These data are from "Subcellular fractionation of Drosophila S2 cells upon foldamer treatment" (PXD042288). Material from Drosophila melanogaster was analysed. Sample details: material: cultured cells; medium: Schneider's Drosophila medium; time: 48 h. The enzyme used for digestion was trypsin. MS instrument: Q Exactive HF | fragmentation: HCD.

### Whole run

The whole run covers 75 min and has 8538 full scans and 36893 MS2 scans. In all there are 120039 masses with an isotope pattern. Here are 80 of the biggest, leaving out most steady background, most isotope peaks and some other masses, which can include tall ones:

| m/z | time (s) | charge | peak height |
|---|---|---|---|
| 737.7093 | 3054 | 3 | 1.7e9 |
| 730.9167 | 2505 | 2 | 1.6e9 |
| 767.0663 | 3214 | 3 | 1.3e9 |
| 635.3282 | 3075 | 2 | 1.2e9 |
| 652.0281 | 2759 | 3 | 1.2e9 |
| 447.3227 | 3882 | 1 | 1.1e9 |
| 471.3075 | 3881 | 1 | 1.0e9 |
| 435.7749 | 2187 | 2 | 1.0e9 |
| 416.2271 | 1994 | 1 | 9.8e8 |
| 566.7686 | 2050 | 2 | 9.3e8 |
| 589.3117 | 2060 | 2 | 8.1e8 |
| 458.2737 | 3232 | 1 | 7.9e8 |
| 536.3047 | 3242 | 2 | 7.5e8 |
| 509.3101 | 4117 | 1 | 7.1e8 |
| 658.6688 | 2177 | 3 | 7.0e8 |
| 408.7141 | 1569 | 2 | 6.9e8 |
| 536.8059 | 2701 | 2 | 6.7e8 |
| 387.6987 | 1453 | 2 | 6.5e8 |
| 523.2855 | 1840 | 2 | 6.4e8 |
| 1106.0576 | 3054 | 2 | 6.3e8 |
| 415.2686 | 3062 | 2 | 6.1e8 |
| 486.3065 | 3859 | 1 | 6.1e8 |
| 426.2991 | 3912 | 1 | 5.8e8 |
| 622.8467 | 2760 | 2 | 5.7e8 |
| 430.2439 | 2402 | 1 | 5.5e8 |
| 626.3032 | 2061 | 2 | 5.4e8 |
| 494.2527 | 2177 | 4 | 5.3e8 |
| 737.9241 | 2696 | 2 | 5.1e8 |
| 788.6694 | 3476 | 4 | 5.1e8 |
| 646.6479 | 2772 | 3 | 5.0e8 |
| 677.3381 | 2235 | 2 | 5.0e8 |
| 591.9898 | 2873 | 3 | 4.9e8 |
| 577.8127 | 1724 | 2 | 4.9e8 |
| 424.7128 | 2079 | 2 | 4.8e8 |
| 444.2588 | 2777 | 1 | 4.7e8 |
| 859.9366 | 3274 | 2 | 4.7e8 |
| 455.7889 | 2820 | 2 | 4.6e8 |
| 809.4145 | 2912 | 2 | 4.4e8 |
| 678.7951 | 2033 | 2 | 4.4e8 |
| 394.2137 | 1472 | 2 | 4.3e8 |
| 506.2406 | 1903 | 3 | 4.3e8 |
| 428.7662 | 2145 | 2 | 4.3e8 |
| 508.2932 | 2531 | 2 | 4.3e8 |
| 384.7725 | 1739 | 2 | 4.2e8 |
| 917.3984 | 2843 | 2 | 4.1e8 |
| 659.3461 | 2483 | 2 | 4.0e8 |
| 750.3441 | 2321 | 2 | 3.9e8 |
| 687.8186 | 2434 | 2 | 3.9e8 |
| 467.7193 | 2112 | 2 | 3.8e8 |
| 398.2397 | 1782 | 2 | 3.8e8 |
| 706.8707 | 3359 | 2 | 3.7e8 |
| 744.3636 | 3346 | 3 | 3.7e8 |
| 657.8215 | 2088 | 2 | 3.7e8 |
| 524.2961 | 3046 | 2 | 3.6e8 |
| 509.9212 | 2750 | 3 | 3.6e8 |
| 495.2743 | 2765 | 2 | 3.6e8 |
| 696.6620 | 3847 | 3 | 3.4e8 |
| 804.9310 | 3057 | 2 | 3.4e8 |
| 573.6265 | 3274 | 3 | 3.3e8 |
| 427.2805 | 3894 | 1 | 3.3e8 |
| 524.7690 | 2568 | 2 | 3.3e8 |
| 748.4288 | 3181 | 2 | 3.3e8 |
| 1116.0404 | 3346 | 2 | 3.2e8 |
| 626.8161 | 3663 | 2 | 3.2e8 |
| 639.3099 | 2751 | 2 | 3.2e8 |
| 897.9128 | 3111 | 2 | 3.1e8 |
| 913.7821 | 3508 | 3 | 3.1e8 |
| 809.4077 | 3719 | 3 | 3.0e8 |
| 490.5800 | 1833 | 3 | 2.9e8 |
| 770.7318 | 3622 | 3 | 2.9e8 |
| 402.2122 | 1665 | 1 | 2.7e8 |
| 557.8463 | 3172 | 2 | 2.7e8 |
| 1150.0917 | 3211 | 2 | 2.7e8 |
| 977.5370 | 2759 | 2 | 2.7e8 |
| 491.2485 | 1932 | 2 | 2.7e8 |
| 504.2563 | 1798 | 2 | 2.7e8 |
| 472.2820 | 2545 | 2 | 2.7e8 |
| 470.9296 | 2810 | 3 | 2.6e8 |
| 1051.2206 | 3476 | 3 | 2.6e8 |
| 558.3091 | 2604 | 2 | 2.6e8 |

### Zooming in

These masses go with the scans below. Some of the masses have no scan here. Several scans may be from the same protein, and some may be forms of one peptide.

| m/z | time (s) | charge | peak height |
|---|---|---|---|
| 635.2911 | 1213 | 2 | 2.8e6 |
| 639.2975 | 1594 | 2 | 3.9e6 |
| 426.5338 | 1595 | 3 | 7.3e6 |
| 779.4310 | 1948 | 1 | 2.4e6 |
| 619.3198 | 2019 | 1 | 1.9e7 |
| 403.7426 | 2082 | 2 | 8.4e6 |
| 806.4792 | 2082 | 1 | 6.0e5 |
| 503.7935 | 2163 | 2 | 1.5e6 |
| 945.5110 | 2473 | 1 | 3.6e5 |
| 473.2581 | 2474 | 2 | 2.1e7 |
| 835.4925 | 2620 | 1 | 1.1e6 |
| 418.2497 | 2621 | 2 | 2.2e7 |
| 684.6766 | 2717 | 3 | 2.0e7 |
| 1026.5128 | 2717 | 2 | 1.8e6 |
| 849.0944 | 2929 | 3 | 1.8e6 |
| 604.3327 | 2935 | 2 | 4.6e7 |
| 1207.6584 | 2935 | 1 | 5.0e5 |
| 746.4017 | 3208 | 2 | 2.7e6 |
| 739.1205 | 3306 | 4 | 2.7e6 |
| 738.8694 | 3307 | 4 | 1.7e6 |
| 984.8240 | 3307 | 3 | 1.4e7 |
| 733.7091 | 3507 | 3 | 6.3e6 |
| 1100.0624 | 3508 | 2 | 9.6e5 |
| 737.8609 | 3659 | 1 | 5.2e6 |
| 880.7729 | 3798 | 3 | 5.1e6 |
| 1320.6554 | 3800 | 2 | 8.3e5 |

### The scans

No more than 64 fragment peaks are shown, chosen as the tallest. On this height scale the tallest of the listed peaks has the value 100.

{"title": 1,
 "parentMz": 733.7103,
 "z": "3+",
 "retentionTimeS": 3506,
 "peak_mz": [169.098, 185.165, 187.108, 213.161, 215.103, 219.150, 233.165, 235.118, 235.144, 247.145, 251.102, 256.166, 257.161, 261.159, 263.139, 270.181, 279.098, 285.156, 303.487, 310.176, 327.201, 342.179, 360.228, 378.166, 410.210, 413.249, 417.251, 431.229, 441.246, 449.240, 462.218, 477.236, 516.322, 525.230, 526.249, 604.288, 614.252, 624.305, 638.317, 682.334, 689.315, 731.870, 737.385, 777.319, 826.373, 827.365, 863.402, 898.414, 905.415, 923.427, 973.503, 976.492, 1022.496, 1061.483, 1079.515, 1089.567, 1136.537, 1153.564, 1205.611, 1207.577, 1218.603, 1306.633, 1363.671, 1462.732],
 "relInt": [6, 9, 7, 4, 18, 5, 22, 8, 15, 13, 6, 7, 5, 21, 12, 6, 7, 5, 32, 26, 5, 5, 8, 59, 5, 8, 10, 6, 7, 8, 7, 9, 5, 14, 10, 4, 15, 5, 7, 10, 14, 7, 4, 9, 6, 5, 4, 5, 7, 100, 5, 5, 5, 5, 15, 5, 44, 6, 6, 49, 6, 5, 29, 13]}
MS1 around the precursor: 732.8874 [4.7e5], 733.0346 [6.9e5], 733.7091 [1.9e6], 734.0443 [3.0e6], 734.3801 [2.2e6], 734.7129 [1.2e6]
Peak assignments:
310.176  y2
526.249  y4
689.315  y5
826.373  y6
923.427  y7
462.218  y7++
1022.496  y8
1079.515  y9
1136.537  y10
1207.577  y11
604.288  y11++
1306.633  y12
1363.671  y13
682.334  y13++
1462.732  y14
731.870  y14++
215.103  b2
378.166  b3
477.236  b4
624.305  b5
737.385  b6
905.415  y7-H2O
187.108  a2
449.240  a4
185.165  IV-CO internal
213.161  IV internal
219.150  VF-CO internal
233.165  FI-CO internal
235.118  PH internal
235.144  YV-CO internal
247.145  VF internal
251.102  DY-CO internal
256.166  VGV internal
261.159  FI internal
263.139  YV internal
270.181  IVG internal
279.098  DY internal
285.156  GVAG internal
327.201  VGVA internal
360.228  VFI internal
410.210  YVF internal
417.251  FIVG internal
777.319  PHYTDY internal
Ranked matches: {"VDYVFIVGVAGGVPHYTDYK": 0.99}
Protein: GH15213p (Dmel\CG12065, Q8MRM6)

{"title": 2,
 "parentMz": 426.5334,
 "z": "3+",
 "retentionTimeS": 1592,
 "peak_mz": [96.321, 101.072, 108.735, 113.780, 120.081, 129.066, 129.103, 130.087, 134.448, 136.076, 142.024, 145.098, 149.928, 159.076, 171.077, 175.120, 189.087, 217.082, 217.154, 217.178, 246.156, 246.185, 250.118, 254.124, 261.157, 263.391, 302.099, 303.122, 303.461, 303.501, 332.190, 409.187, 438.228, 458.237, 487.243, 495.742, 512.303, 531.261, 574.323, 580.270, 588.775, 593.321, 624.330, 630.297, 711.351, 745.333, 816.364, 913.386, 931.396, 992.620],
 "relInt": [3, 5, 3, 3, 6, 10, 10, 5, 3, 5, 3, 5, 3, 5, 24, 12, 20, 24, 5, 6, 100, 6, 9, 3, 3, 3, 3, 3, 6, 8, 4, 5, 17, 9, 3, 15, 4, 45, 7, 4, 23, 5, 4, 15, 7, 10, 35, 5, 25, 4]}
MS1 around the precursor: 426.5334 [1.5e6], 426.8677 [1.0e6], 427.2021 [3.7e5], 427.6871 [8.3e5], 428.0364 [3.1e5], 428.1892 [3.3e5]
Peak assignments:
175.120  y1
246.156  y2
458.237  y4
438.228  y7++
495.742  y8++
531.261  y9++
588.775  y10++
217.082  b2
711.351  y6-NH3
189.087  a2
302.099  DAD internal
120.081  imm F
Ranked matches: {"TDADFNRPDAR": 0.99}
Protein: GH15213p (Dmel\CG12065, Q8MRM6)

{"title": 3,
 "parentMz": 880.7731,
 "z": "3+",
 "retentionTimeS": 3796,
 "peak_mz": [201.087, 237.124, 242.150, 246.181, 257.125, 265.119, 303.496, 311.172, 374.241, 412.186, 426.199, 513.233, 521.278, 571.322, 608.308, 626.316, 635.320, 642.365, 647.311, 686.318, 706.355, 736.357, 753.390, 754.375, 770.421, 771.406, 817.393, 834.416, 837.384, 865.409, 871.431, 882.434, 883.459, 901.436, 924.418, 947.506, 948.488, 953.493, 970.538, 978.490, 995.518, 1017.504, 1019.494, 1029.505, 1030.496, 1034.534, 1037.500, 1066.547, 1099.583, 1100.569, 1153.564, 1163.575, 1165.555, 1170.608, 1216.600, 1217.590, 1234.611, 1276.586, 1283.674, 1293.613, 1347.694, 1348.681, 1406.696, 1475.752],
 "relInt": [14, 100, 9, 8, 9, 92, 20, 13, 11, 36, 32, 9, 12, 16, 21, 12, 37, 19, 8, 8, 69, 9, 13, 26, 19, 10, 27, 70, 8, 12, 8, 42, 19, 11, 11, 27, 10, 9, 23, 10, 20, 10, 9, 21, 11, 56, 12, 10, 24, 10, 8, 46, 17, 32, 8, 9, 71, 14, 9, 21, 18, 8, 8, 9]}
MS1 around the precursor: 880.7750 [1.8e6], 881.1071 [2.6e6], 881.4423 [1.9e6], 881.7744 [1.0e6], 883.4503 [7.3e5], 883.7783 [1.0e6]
Peak assignments:
246.181  y2
374.241  y3
521.278  y4
635.320  y5
706.355  y6
834.416  y7
947.506  y8
1034.534  y9
1163.575  y10
1234.611  y11
1347.694  y12
1475.752  y13
1066.547  y19++
265.119  b2
412.186  b3
608.308  b5
837.384  b7
924.418  b8
1037.500  b9
1165.555  b10
1293.613  b11
1406.696  b12
571.322  y5-CH4SO
770.421  y7-CH4SO
817.393  y7-NH3
970.538  y9-CH4SO
1017.504  y9-NH3
1099.583  y10-CH4SO
1170.608  y11-CH4SO
1216.600  y11-H2O
1217.590  y11-NH3
1019.494  b9-H2O
1276.586  b11-NH3
237.124  a2
201.087  AE internal
242.150  LQ internal
257.125  QQ internal
311.172  PVN internal
426.199  PVND internal
513.233  PVNDS internal
626.316  PVNDSL internal
Ranked matches: {"TYFPVNDSLQQIAESLQANM[Oxidation]QVK": 0.99}
Protein: GH15213p (Dmel\CG12065, Q8MRM6)

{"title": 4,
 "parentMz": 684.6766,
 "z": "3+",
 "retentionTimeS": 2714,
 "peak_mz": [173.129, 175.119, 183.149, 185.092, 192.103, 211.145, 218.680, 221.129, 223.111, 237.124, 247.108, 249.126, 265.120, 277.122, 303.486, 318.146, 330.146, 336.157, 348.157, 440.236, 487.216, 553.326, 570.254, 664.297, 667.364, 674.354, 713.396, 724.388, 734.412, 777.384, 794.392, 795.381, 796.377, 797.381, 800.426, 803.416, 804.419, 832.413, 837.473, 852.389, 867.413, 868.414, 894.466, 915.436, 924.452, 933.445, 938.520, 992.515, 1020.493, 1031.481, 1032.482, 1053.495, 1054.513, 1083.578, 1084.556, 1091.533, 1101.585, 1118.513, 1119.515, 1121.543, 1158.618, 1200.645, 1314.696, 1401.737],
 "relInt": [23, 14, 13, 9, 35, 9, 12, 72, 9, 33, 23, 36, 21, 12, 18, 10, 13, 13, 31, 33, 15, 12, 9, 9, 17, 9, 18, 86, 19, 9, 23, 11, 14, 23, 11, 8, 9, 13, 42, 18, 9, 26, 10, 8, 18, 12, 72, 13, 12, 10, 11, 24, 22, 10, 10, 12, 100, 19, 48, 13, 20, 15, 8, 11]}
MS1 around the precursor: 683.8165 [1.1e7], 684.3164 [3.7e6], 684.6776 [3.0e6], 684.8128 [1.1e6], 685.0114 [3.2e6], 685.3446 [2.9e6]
Peak assignments:
175.119  y1
440.236  y4
553.326  y5
667.364  y6
724.388  y7
837.473  y8
938.520  y9
1101.585  y10
1200.645  y11
1314.696  y12
1401.737  y13
794.392  y15++
894.466  y17++
265.120  b2
852.389  b8
1083.578  y10-H2O
1084.556  y10-NH3
247.108  b2-H2O
348.157  b3-H2O
933.445  b9-H2O
237.124  a2
Ranked matches: {"YTTVGESNVYTLGNIGAHR": 0.99}
Protein: GH15213p (Dmel\CG12065, Q8MRM6)

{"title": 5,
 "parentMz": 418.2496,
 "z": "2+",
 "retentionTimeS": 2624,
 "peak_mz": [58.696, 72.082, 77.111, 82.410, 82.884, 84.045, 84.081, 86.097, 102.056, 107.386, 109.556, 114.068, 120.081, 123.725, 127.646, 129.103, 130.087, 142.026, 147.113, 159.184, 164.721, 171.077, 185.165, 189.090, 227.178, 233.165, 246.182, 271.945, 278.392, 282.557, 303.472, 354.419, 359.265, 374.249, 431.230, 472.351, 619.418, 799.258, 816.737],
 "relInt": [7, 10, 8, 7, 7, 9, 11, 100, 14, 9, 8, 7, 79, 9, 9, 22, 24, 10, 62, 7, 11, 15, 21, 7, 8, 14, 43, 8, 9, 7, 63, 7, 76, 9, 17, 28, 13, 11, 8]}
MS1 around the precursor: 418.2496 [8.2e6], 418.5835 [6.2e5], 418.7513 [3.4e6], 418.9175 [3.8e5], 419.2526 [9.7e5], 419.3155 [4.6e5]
Peak assignments:
147.113  y1
246.182  y2
359.265  y3
472.351  y4
619.418  y5
129.103  y1-H2O
130.087  y1-NH3
102.056  a1
189.090  a2
227.178  IL internal
72.082  imm V
84.045  imm E-H2O
84.081  imm K-NH3
86.097  imm L/I
120.081  imm F
Ranked matches: {"ESFILVK": 0.99}
Protein: GH15213p (Dmel\CG12065, Q8MRM6)

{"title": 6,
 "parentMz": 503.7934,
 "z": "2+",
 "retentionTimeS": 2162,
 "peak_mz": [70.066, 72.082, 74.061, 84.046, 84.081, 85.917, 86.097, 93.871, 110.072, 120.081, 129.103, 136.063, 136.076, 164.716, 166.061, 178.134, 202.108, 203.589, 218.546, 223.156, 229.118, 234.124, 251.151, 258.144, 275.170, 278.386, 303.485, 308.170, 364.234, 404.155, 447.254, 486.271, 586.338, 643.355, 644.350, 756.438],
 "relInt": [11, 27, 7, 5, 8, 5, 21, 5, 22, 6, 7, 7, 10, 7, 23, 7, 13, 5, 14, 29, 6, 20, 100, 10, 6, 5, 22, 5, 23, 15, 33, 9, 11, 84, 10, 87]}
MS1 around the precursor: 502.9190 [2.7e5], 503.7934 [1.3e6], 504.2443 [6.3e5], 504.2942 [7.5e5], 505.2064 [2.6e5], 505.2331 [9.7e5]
Peak assignments:
586.338  y6
643.355  y7
756.438  y8
447.254  y9++
251.151  b2
364.234  b3
223.156  a2
258.144  IGS internal
308.170  HLG internal
70.066  imm P
86.097  imm L/I
110.072  imm H
Ranked matches: {"LHLGPIGSGR": 0.90}
Protein: GH15213p (Dmel\CG12065, Q8MRM6)

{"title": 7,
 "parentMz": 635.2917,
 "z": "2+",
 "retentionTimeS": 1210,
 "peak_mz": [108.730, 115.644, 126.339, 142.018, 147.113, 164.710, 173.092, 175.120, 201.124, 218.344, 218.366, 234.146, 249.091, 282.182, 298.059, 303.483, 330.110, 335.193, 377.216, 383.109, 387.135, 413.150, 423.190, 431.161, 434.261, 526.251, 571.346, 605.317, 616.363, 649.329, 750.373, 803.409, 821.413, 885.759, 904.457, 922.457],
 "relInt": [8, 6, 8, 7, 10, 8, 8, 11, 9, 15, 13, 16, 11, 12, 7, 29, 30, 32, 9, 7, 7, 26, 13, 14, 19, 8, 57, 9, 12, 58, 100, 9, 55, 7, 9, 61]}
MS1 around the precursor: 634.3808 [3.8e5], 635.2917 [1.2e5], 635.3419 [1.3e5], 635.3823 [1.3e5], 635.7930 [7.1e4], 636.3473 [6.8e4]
Peak assignments:
175.120  y1
377.216  y3
649.329  y6
750.373  y7
821.413  y8
922.457  y9
803.409  y8-H2O
904.457  y9-H2O
526.251  y10-H2O++
330.110  b3-H2O
431.161  b4-H2O
173.092  a2
249.091  M[Oxidation]T internal
Ranked matches: {"EAM[Oxidation]TATGNTTTR": 0.99}
Protein: GH15213p (Dmel\CG12065, Q8MRM6)

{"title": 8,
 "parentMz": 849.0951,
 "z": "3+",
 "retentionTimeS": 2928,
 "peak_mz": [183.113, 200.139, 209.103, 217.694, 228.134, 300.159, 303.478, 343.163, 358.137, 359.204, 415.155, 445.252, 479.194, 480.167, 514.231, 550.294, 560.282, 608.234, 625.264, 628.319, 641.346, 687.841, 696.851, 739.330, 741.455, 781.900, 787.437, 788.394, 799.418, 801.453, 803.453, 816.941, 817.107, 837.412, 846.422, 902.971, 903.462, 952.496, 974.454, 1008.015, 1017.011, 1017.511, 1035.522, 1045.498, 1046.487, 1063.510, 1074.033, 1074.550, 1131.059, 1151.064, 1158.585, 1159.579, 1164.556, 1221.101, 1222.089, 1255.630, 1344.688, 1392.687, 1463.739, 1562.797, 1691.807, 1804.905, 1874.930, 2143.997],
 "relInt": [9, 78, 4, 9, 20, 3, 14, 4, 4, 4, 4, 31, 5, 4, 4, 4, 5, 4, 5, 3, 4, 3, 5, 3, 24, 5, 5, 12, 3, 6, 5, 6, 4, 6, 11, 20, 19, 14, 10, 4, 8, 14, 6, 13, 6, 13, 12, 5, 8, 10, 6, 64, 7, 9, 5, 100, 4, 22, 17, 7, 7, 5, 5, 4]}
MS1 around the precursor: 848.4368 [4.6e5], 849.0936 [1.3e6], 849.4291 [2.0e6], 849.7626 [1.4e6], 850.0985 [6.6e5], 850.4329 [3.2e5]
Peak assignments:
445.252  y4
560.282  y5
788.394  y7
974.454  y9
1045.498  y10
1158.585  y11
1255.630  y12
628.319  y12++
1392.687  y13
696.851  y13++
1463.739  y14
1562.797  y15
781.900  y15++
1691.807  y16
846.422  y16++
1804.905  y17
902.971  y17++
952.496  y18++
1017.011  y19++
1074.033  y20++
1131.059  y21++
1159.579  y22++
228.134  b2
641.346  y6-H2O
687.841  y13-H2O++
1008.015  y19-H2O++
1151.064  y22-NH3++
625.264  b6-NH3
837.412  b8-NH3
200.139  a2
209.103  AH internal
343.163  NEV internal
358.137  NNE internal
415.155  GNNE internal
1017.511  y19++ 13C
Ranked matches: {"NIGNNEVIEVAHPIAADEVDGVNR": 0.99}
Protein: GH15213p (Dmel\CG12065, Q8MRM6)

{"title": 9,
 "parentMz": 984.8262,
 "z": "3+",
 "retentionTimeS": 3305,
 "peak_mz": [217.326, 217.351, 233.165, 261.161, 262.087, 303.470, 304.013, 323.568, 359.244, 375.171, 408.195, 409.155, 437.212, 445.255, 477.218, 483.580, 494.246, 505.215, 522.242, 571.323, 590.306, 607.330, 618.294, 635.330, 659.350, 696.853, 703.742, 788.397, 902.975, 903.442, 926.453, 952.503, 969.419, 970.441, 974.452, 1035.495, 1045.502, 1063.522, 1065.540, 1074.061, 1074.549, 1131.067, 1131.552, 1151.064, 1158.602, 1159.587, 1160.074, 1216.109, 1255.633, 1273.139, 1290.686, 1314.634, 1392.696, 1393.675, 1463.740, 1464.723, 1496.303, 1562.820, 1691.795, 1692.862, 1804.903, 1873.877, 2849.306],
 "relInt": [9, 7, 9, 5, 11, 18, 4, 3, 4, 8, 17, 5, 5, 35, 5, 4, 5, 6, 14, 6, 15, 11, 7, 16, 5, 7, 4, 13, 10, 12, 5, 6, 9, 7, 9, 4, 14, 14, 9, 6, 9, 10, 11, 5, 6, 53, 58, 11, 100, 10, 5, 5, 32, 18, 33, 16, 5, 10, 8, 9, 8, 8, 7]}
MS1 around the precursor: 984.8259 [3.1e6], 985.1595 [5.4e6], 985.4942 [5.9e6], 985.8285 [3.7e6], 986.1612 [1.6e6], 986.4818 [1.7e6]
Against scan 8, the neutral mass is about 407.19 Da heavier. Recurring here: scan 8's y13++, y14, y15, y17, y17++, y18++, y21++ and y22++. Shifted by that mass: that scan's b2 to 635.330 (b5 here).
Peak assignments:
445.255  y4
659.350  y6
788.397  y7
974.452  y9
1045.502  y10
1158.602  y11
1255.633  y12
1392.696  y13
696.853  y13++
1463.740  y14
1562.820  y15
1804.903  y17
902.975  y17++
952.503  y18++
1074.061  y20++
1131.067  y21++
1159.587  y22++
1216.109  y23++
1273.139  y24++
261.161  b2
408.195  b3
522.242  b4
635.330  b5
1065.540  y20-NH3++
1151.064  y22-NH3++
505.215  b4-NH3
571.323  b5-CH4SO
618.294  b5-NH3
1074.549  b20-NH3++
233.165  a2
494.246  a4
607.330  a5
262.087  M[Oxidation]N internal
375.171  M[Oxidation]NI internal
409.155  FM[Oxidation]N internal
Ranked matches: {"LFM[Oxidation]NIGNNEVIEVAHPIAADEVDGVNR": 0.99}
Protein: GH15213p (Dmel\CG12065, Q8MRM6)

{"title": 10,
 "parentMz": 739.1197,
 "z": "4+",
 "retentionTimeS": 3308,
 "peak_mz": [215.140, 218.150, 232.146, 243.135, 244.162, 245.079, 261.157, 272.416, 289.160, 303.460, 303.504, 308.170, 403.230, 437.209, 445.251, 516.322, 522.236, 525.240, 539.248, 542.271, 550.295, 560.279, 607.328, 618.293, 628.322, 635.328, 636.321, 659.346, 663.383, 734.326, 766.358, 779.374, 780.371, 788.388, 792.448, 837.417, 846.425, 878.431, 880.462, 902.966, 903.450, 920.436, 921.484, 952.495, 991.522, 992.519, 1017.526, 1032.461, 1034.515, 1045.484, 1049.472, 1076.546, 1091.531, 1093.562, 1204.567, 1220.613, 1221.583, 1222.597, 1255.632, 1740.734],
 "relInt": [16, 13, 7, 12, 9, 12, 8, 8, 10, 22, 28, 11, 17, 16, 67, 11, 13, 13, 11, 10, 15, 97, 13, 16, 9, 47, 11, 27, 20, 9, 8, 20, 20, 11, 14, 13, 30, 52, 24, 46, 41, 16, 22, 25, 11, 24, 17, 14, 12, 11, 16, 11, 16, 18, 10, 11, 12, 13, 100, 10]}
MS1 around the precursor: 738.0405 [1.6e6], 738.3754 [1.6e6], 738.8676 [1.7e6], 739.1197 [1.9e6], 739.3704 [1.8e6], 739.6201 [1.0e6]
Peak assignments:
289.160  y2
445.251  y4
560.279  y5
659.346  y6
788.388  y7
1045.484  y10
1255.632  y12
628.322  y12++
846.425  y16++
902.966  y17++
952.495  y18++
261.157  b2
522.236  b4
635.328  b5
920.436  b8
1049.472  b9
542.271  y5-H2O
837.417  y16-H2O++
618.293  b5-NH3
1032.461  b9-NH3
607.328  a5
215.140  IE-CO internal
243.135  IE internal
245.079  DE internal
308.170  VAH internal
Ranked matches: {"LFM[Oxidation]NIGNNEVIEVAHPIAADEVDGVNR as its M+1 isotope": 0.99}
Protein: GH15213p (Dmel\CG12065, Q8MRM6)

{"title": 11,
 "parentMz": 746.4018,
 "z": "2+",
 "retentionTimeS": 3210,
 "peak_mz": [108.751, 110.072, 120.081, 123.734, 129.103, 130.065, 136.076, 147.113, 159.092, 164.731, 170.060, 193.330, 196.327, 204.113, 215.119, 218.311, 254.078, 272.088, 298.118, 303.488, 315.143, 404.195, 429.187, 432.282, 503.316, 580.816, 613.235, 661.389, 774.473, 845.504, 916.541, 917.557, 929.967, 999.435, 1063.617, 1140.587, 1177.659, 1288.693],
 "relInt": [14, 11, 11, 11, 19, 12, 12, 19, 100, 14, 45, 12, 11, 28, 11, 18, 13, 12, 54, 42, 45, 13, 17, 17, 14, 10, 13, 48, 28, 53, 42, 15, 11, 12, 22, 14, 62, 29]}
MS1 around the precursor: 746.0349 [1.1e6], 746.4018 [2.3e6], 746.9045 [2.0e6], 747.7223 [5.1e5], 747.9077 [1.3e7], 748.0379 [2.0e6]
Peak assignments:
147.113  y1
432.282  y4
503.316  y5
661.389  y7
774.473  y8
845.504  y9
916.541  y10
1063.617  y11
1177.659  y12
315.143  b2
429.187  b3
129.103  y1-H2O
580.816  y12-NH3++
1288.693  y13-NH3
298.118  b2-NH3
404.195  NFAA internal
120.081  imm F
159.092  imm W
Ranked matches: {"WQNFAAISAASVVK": 0.99}
Protein: GH15213p (Dmel\CG12065, Q8MRM6)

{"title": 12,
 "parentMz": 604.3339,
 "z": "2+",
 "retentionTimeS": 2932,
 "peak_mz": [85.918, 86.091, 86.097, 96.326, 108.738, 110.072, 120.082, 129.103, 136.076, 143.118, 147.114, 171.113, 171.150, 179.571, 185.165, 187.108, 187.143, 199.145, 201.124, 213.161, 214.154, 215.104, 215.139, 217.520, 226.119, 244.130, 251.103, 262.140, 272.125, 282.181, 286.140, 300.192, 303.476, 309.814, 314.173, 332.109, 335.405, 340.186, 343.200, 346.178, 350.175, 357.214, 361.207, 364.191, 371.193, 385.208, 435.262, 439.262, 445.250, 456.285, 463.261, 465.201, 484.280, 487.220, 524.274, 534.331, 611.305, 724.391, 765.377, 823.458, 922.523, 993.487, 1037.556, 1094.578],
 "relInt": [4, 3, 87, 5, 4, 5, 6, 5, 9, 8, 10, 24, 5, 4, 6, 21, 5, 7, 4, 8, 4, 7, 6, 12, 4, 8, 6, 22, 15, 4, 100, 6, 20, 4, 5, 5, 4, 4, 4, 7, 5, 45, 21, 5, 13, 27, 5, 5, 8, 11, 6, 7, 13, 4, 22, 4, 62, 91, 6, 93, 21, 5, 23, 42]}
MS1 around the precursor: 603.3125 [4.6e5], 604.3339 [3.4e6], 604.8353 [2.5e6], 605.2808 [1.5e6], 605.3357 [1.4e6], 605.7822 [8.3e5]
Peak assignments:
147.114  y1
262.140  y2
361.207  y3
524.274  y4
611.305  y5
724.391  y6
823.458  y7
922.523  y8
1037.556  y9
1094.578  y10
171.113  b2
286.140  b3
385.208  b4
484.280  b5
129.103  y1-H2O
244.130  y2-H2O
343.200  y3-H2O
143.118  a2
357.214  a4
456.285  a5
171.150  VV-CO internal
185.165  VI-CO internal
187.108  DV-CO internal
199.145  VV internal
201.124  IS internal
213.161  VI internal
215.104  DV internal
251.103  SY internal
272.125  GDV internal
282.181  VIS-H2O internal
300.192  VIS internal
314.173  DVV internal
346.178  ISY-H2O internal
350.175  SYV internal
364.191  ISY internal
371.193  GDVV internal
465.201  SYVD internal
86.097  imm L/I
136.076  imm Y
Ranked matches: {"LGDVVISYVDK": 0.99}
Protein: GH15213p (Dmel\CG12065, Q8MRM6)

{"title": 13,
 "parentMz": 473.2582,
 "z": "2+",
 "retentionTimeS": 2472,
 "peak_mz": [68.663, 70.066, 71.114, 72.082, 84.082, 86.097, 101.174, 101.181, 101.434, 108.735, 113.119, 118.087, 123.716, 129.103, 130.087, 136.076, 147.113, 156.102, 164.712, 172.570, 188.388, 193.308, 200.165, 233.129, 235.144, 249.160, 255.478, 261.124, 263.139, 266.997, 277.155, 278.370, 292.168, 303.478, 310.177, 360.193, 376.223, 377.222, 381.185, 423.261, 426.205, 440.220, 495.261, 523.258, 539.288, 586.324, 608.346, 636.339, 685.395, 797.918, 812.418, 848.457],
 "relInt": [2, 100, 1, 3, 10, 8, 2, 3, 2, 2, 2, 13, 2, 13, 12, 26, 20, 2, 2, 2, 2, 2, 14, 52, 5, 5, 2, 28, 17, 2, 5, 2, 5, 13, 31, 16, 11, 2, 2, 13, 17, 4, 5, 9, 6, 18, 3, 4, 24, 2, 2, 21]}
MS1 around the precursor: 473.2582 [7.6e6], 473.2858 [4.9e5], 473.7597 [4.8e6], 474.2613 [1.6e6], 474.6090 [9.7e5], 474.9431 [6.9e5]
Peak assignments:
147.113  y1
310.177  y2
423.261  y3
586.324  y4
685.395  y5
848.457  y6
261.124  b2
360.193  b3
523.258  b4
636.339  b5
129.103  y1-H2O
130.087  y1-NH3
292.168  y2-H2O
233.129  a2
495.261  a4
608.346  a5
235.144  YV-CO internal
249.160  YL-CO internal
263.139  YV internal
277.155  YL internal
376.223  VYL internal
426.205  YVY internal
440.220  YLY internal
539.288  YVYL internal
70.066  imm P
72.082  imm V
84.082  imm K-NH3
86.097  imm L/I
136.076  imm Y
Ranked matches: {"PYVYLYK": 0.99}
Protein: GH15213p (Dmel\CG12065, Q8MRM6)

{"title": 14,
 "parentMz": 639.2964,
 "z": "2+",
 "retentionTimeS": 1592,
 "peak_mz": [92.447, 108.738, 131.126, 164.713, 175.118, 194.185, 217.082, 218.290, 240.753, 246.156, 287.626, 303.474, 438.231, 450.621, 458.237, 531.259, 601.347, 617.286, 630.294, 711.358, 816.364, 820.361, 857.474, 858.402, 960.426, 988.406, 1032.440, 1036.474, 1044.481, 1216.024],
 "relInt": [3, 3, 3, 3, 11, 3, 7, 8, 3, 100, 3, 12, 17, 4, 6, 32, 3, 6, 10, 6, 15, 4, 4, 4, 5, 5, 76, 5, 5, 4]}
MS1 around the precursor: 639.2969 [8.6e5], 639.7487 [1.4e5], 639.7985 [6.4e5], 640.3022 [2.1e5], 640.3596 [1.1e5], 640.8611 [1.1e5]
Same neutral mass as scan 2, in a different charge state and at about the same time. Shared peaks include scan 2's b2, y1, y2, y4, y7++ and y9++.
Peak assignments:
175.118  y1
246.156  y2
458.237  y4
438.231  y7++
531.259  y9++
217.082  b2
820.361  b7
1032.440  b9
711.358  y6-NH3
1044.481  y9-NH3
630.294  precursor-H2O++
Ranked matches: {"TDADFNRPDAR": 0.98}
Protein: GH15213p (Dmel\CG12065, Q8MRM6)

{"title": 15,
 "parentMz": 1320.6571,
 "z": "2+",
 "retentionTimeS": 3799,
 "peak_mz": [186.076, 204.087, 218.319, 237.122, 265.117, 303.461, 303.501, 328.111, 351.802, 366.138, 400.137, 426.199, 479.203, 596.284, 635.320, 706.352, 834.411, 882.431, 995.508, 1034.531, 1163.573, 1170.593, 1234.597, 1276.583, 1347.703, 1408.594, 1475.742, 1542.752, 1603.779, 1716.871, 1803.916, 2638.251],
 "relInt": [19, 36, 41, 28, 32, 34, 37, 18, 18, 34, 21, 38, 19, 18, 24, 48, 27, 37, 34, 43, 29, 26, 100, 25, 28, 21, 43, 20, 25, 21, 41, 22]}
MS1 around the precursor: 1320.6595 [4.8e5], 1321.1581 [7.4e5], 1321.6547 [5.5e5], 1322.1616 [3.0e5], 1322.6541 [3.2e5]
Same neutral mass as scan 3, in a different charge state and at about the same time. Shared peaks include scan 3's y5, y6, y7, y9, y10, y11, y12 and y13.
Peak assignments:
635.320  y5
706.352  y6
834.411  y7
1034.531  y9
1163.573  y10
1234.597  y11
1347.703  y12
1475.742  y13
1603.779  y14
1716.871  y15
1803.916  y16
265.117  b2
1276.583  b11-NH3
237.122  a2
426.199  PVND internal
Ranked matches: {"TYFPVNDSLQQIAESLQANM[Oxidation]QVK": 0.99}
Protein: GH15213p (Dmel\CG12065, Q8MRM6)

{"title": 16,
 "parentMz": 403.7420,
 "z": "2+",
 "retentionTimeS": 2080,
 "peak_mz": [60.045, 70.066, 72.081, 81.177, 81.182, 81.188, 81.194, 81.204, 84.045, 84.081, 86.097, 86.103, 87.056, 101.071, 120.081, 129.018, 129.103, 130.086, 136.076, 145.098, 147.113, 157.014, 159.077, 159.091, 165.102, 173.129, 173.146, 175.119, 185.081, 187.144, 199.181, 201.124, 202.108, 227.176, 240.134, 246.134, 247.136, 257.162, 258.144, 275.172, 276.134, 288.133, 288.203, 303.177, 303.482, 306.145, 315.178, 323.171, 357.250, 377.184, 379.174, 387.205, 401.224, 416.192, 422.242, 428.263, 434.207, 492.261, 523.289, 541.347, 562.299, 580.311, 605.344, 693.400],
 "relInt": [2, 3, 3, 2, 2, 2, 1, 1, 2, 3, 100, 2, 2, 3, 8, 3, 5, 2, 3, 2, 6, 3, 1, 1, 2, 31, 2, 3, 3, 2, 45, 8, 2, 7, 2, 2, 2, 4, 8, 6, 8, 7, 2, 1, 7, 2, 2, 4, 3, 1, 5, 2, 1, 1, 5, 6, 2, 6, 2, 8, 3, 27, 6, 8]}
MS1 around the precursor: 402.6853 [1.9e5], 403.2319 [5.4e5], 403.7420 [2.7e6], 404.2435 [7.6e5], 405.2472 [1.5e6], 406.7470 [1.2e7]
Peak assignments:
147.113  y1
275.172  y2
422.242  y3
523.289  y4
580.311  y5
693.400  y6
227.176  b2
129.103  y1-H2O
130.086  y1-NH3
257.162  y2-H2O
258.144  y2-NH3
562.299  y5-H2O
199.181  a2
159.077  GT internal
276.134  FQ internal
288.133  GTF-H2O internal
306.145  GTF internal
377.184  TFQ internal
434.207  GTFQ internal
84.045  imm Q-NH3
84.081  imm K-NH3
86.097  imm L/I
101.071  imm Q
120.081  imm F
Ranked matches: {"LLGTFQK": 0.99}
Protein: GH15213p (Dmel\CG12065, Q8MRM6)

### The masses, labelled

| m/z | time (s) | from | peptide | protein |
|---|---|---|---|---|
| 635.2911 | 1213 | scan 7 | EAM[Oxidation]TATGNTTTR | GH15213p (Q8MRM6) |
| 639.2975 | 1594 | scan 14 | TDADFNRPDAR | GH15213p (Q8MRM6) |
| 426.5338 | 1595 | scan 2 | TDADFNRPDAR | GH15213p (Q8MRM6) |
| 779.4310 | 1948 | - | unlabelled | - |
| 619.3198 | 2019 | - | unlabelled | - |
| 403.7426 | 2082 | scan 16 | LLGTFQK | GH15213p (Q8MRM6) |
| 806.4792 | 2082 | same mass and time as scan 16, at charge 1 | LLGTFQK | GH15213p (Q8MRM6) |
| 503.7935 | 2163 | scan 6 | LHLGPIGSGR | GH15213p (Q8MRM6) |
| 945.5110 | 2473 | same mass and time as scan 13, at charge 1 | PYVYLYK | GH15213p (Q8MRM6) |
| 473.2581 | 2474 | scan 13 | PYVYLYK | GH15213p (Q8MRM6) |
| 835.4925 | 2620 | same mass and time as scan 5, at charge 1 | ESFILVK | GH15213p (Q8MRM6) |
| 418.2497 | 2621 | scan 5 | ESFILVK | GH15213p (Q8MRM6) |
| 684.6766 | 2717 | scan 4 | YTTVGESNVYTLGNIGAHR | GH15213p (Q8MRM6) |
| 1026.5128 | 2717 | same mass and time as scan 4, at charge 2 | YTTVGESNVYTLGNIGAHR | GH15213p (Q8MRM6) |
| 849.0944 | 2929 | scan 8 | NIGNNEVIEVAHPIAADEVDGVNR | GH15213p (Q8MRM6) |
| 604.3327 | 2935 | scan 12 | LGDVVISYVDK | GH15213p (Q8MRM6) |
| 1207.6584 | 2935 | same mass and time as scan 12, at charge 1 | LGDVVISYVDK | GH15213p (Q8MRM6) |
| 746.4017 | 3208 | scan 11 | WQNFAAISAASVVK | GH15213p (Q8MRM6) |
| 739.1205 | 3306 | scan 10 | LFM[Oxidation]NIGNNEVIEVAHPIAADEVDGVNR as its M+1 isotope | GH15213p (Q8MRM6) |
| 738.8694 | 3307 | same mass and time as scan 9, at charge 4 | LFM[Oxidation]NIGNNEVIEVAHPIAADEVDGVNR | GH15213p (Q8MRM6) |
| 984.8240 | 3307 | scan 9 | LFM[Oxidation]NIGNNEVIEVAHPIAADEVDGVNR | GH15213p (Q8MRM6) |
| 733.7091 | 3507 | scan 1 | VDYVFIVGVAGGVPHYTDYK | GH15213p (Q8MRM6) |
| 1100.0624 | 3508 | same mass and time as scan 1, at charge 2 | VDYVFIVGVAGGVPHYTDYK | GH15213p (Q8MRM6) |
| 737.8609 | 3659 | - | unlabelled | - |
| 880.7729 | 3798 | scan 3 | TYFPVNDSLQQIAESLQANM[Oxidation]QVK | GH15213p (Q8MRM6) |
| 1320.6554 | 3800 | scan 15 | TYFPVNDSLQQIAESLQANM[Oxidation]QVK | GH15213p (Q8MRM6) |

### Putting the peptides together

- Scans 1, 2, 3, 4, 5, 6, 7, 8, 9, 10, 11, 12, 13, 14, 15 and 16: 13 peptides of GH15213p (Dmel\CG12065, Q8MRM6). These scans cover residues 356-374, 388-426, 431-441, 453-459, 466-488, 506-516, 520-546, 549-558, 596-602 and 616-629 of its 641 residues.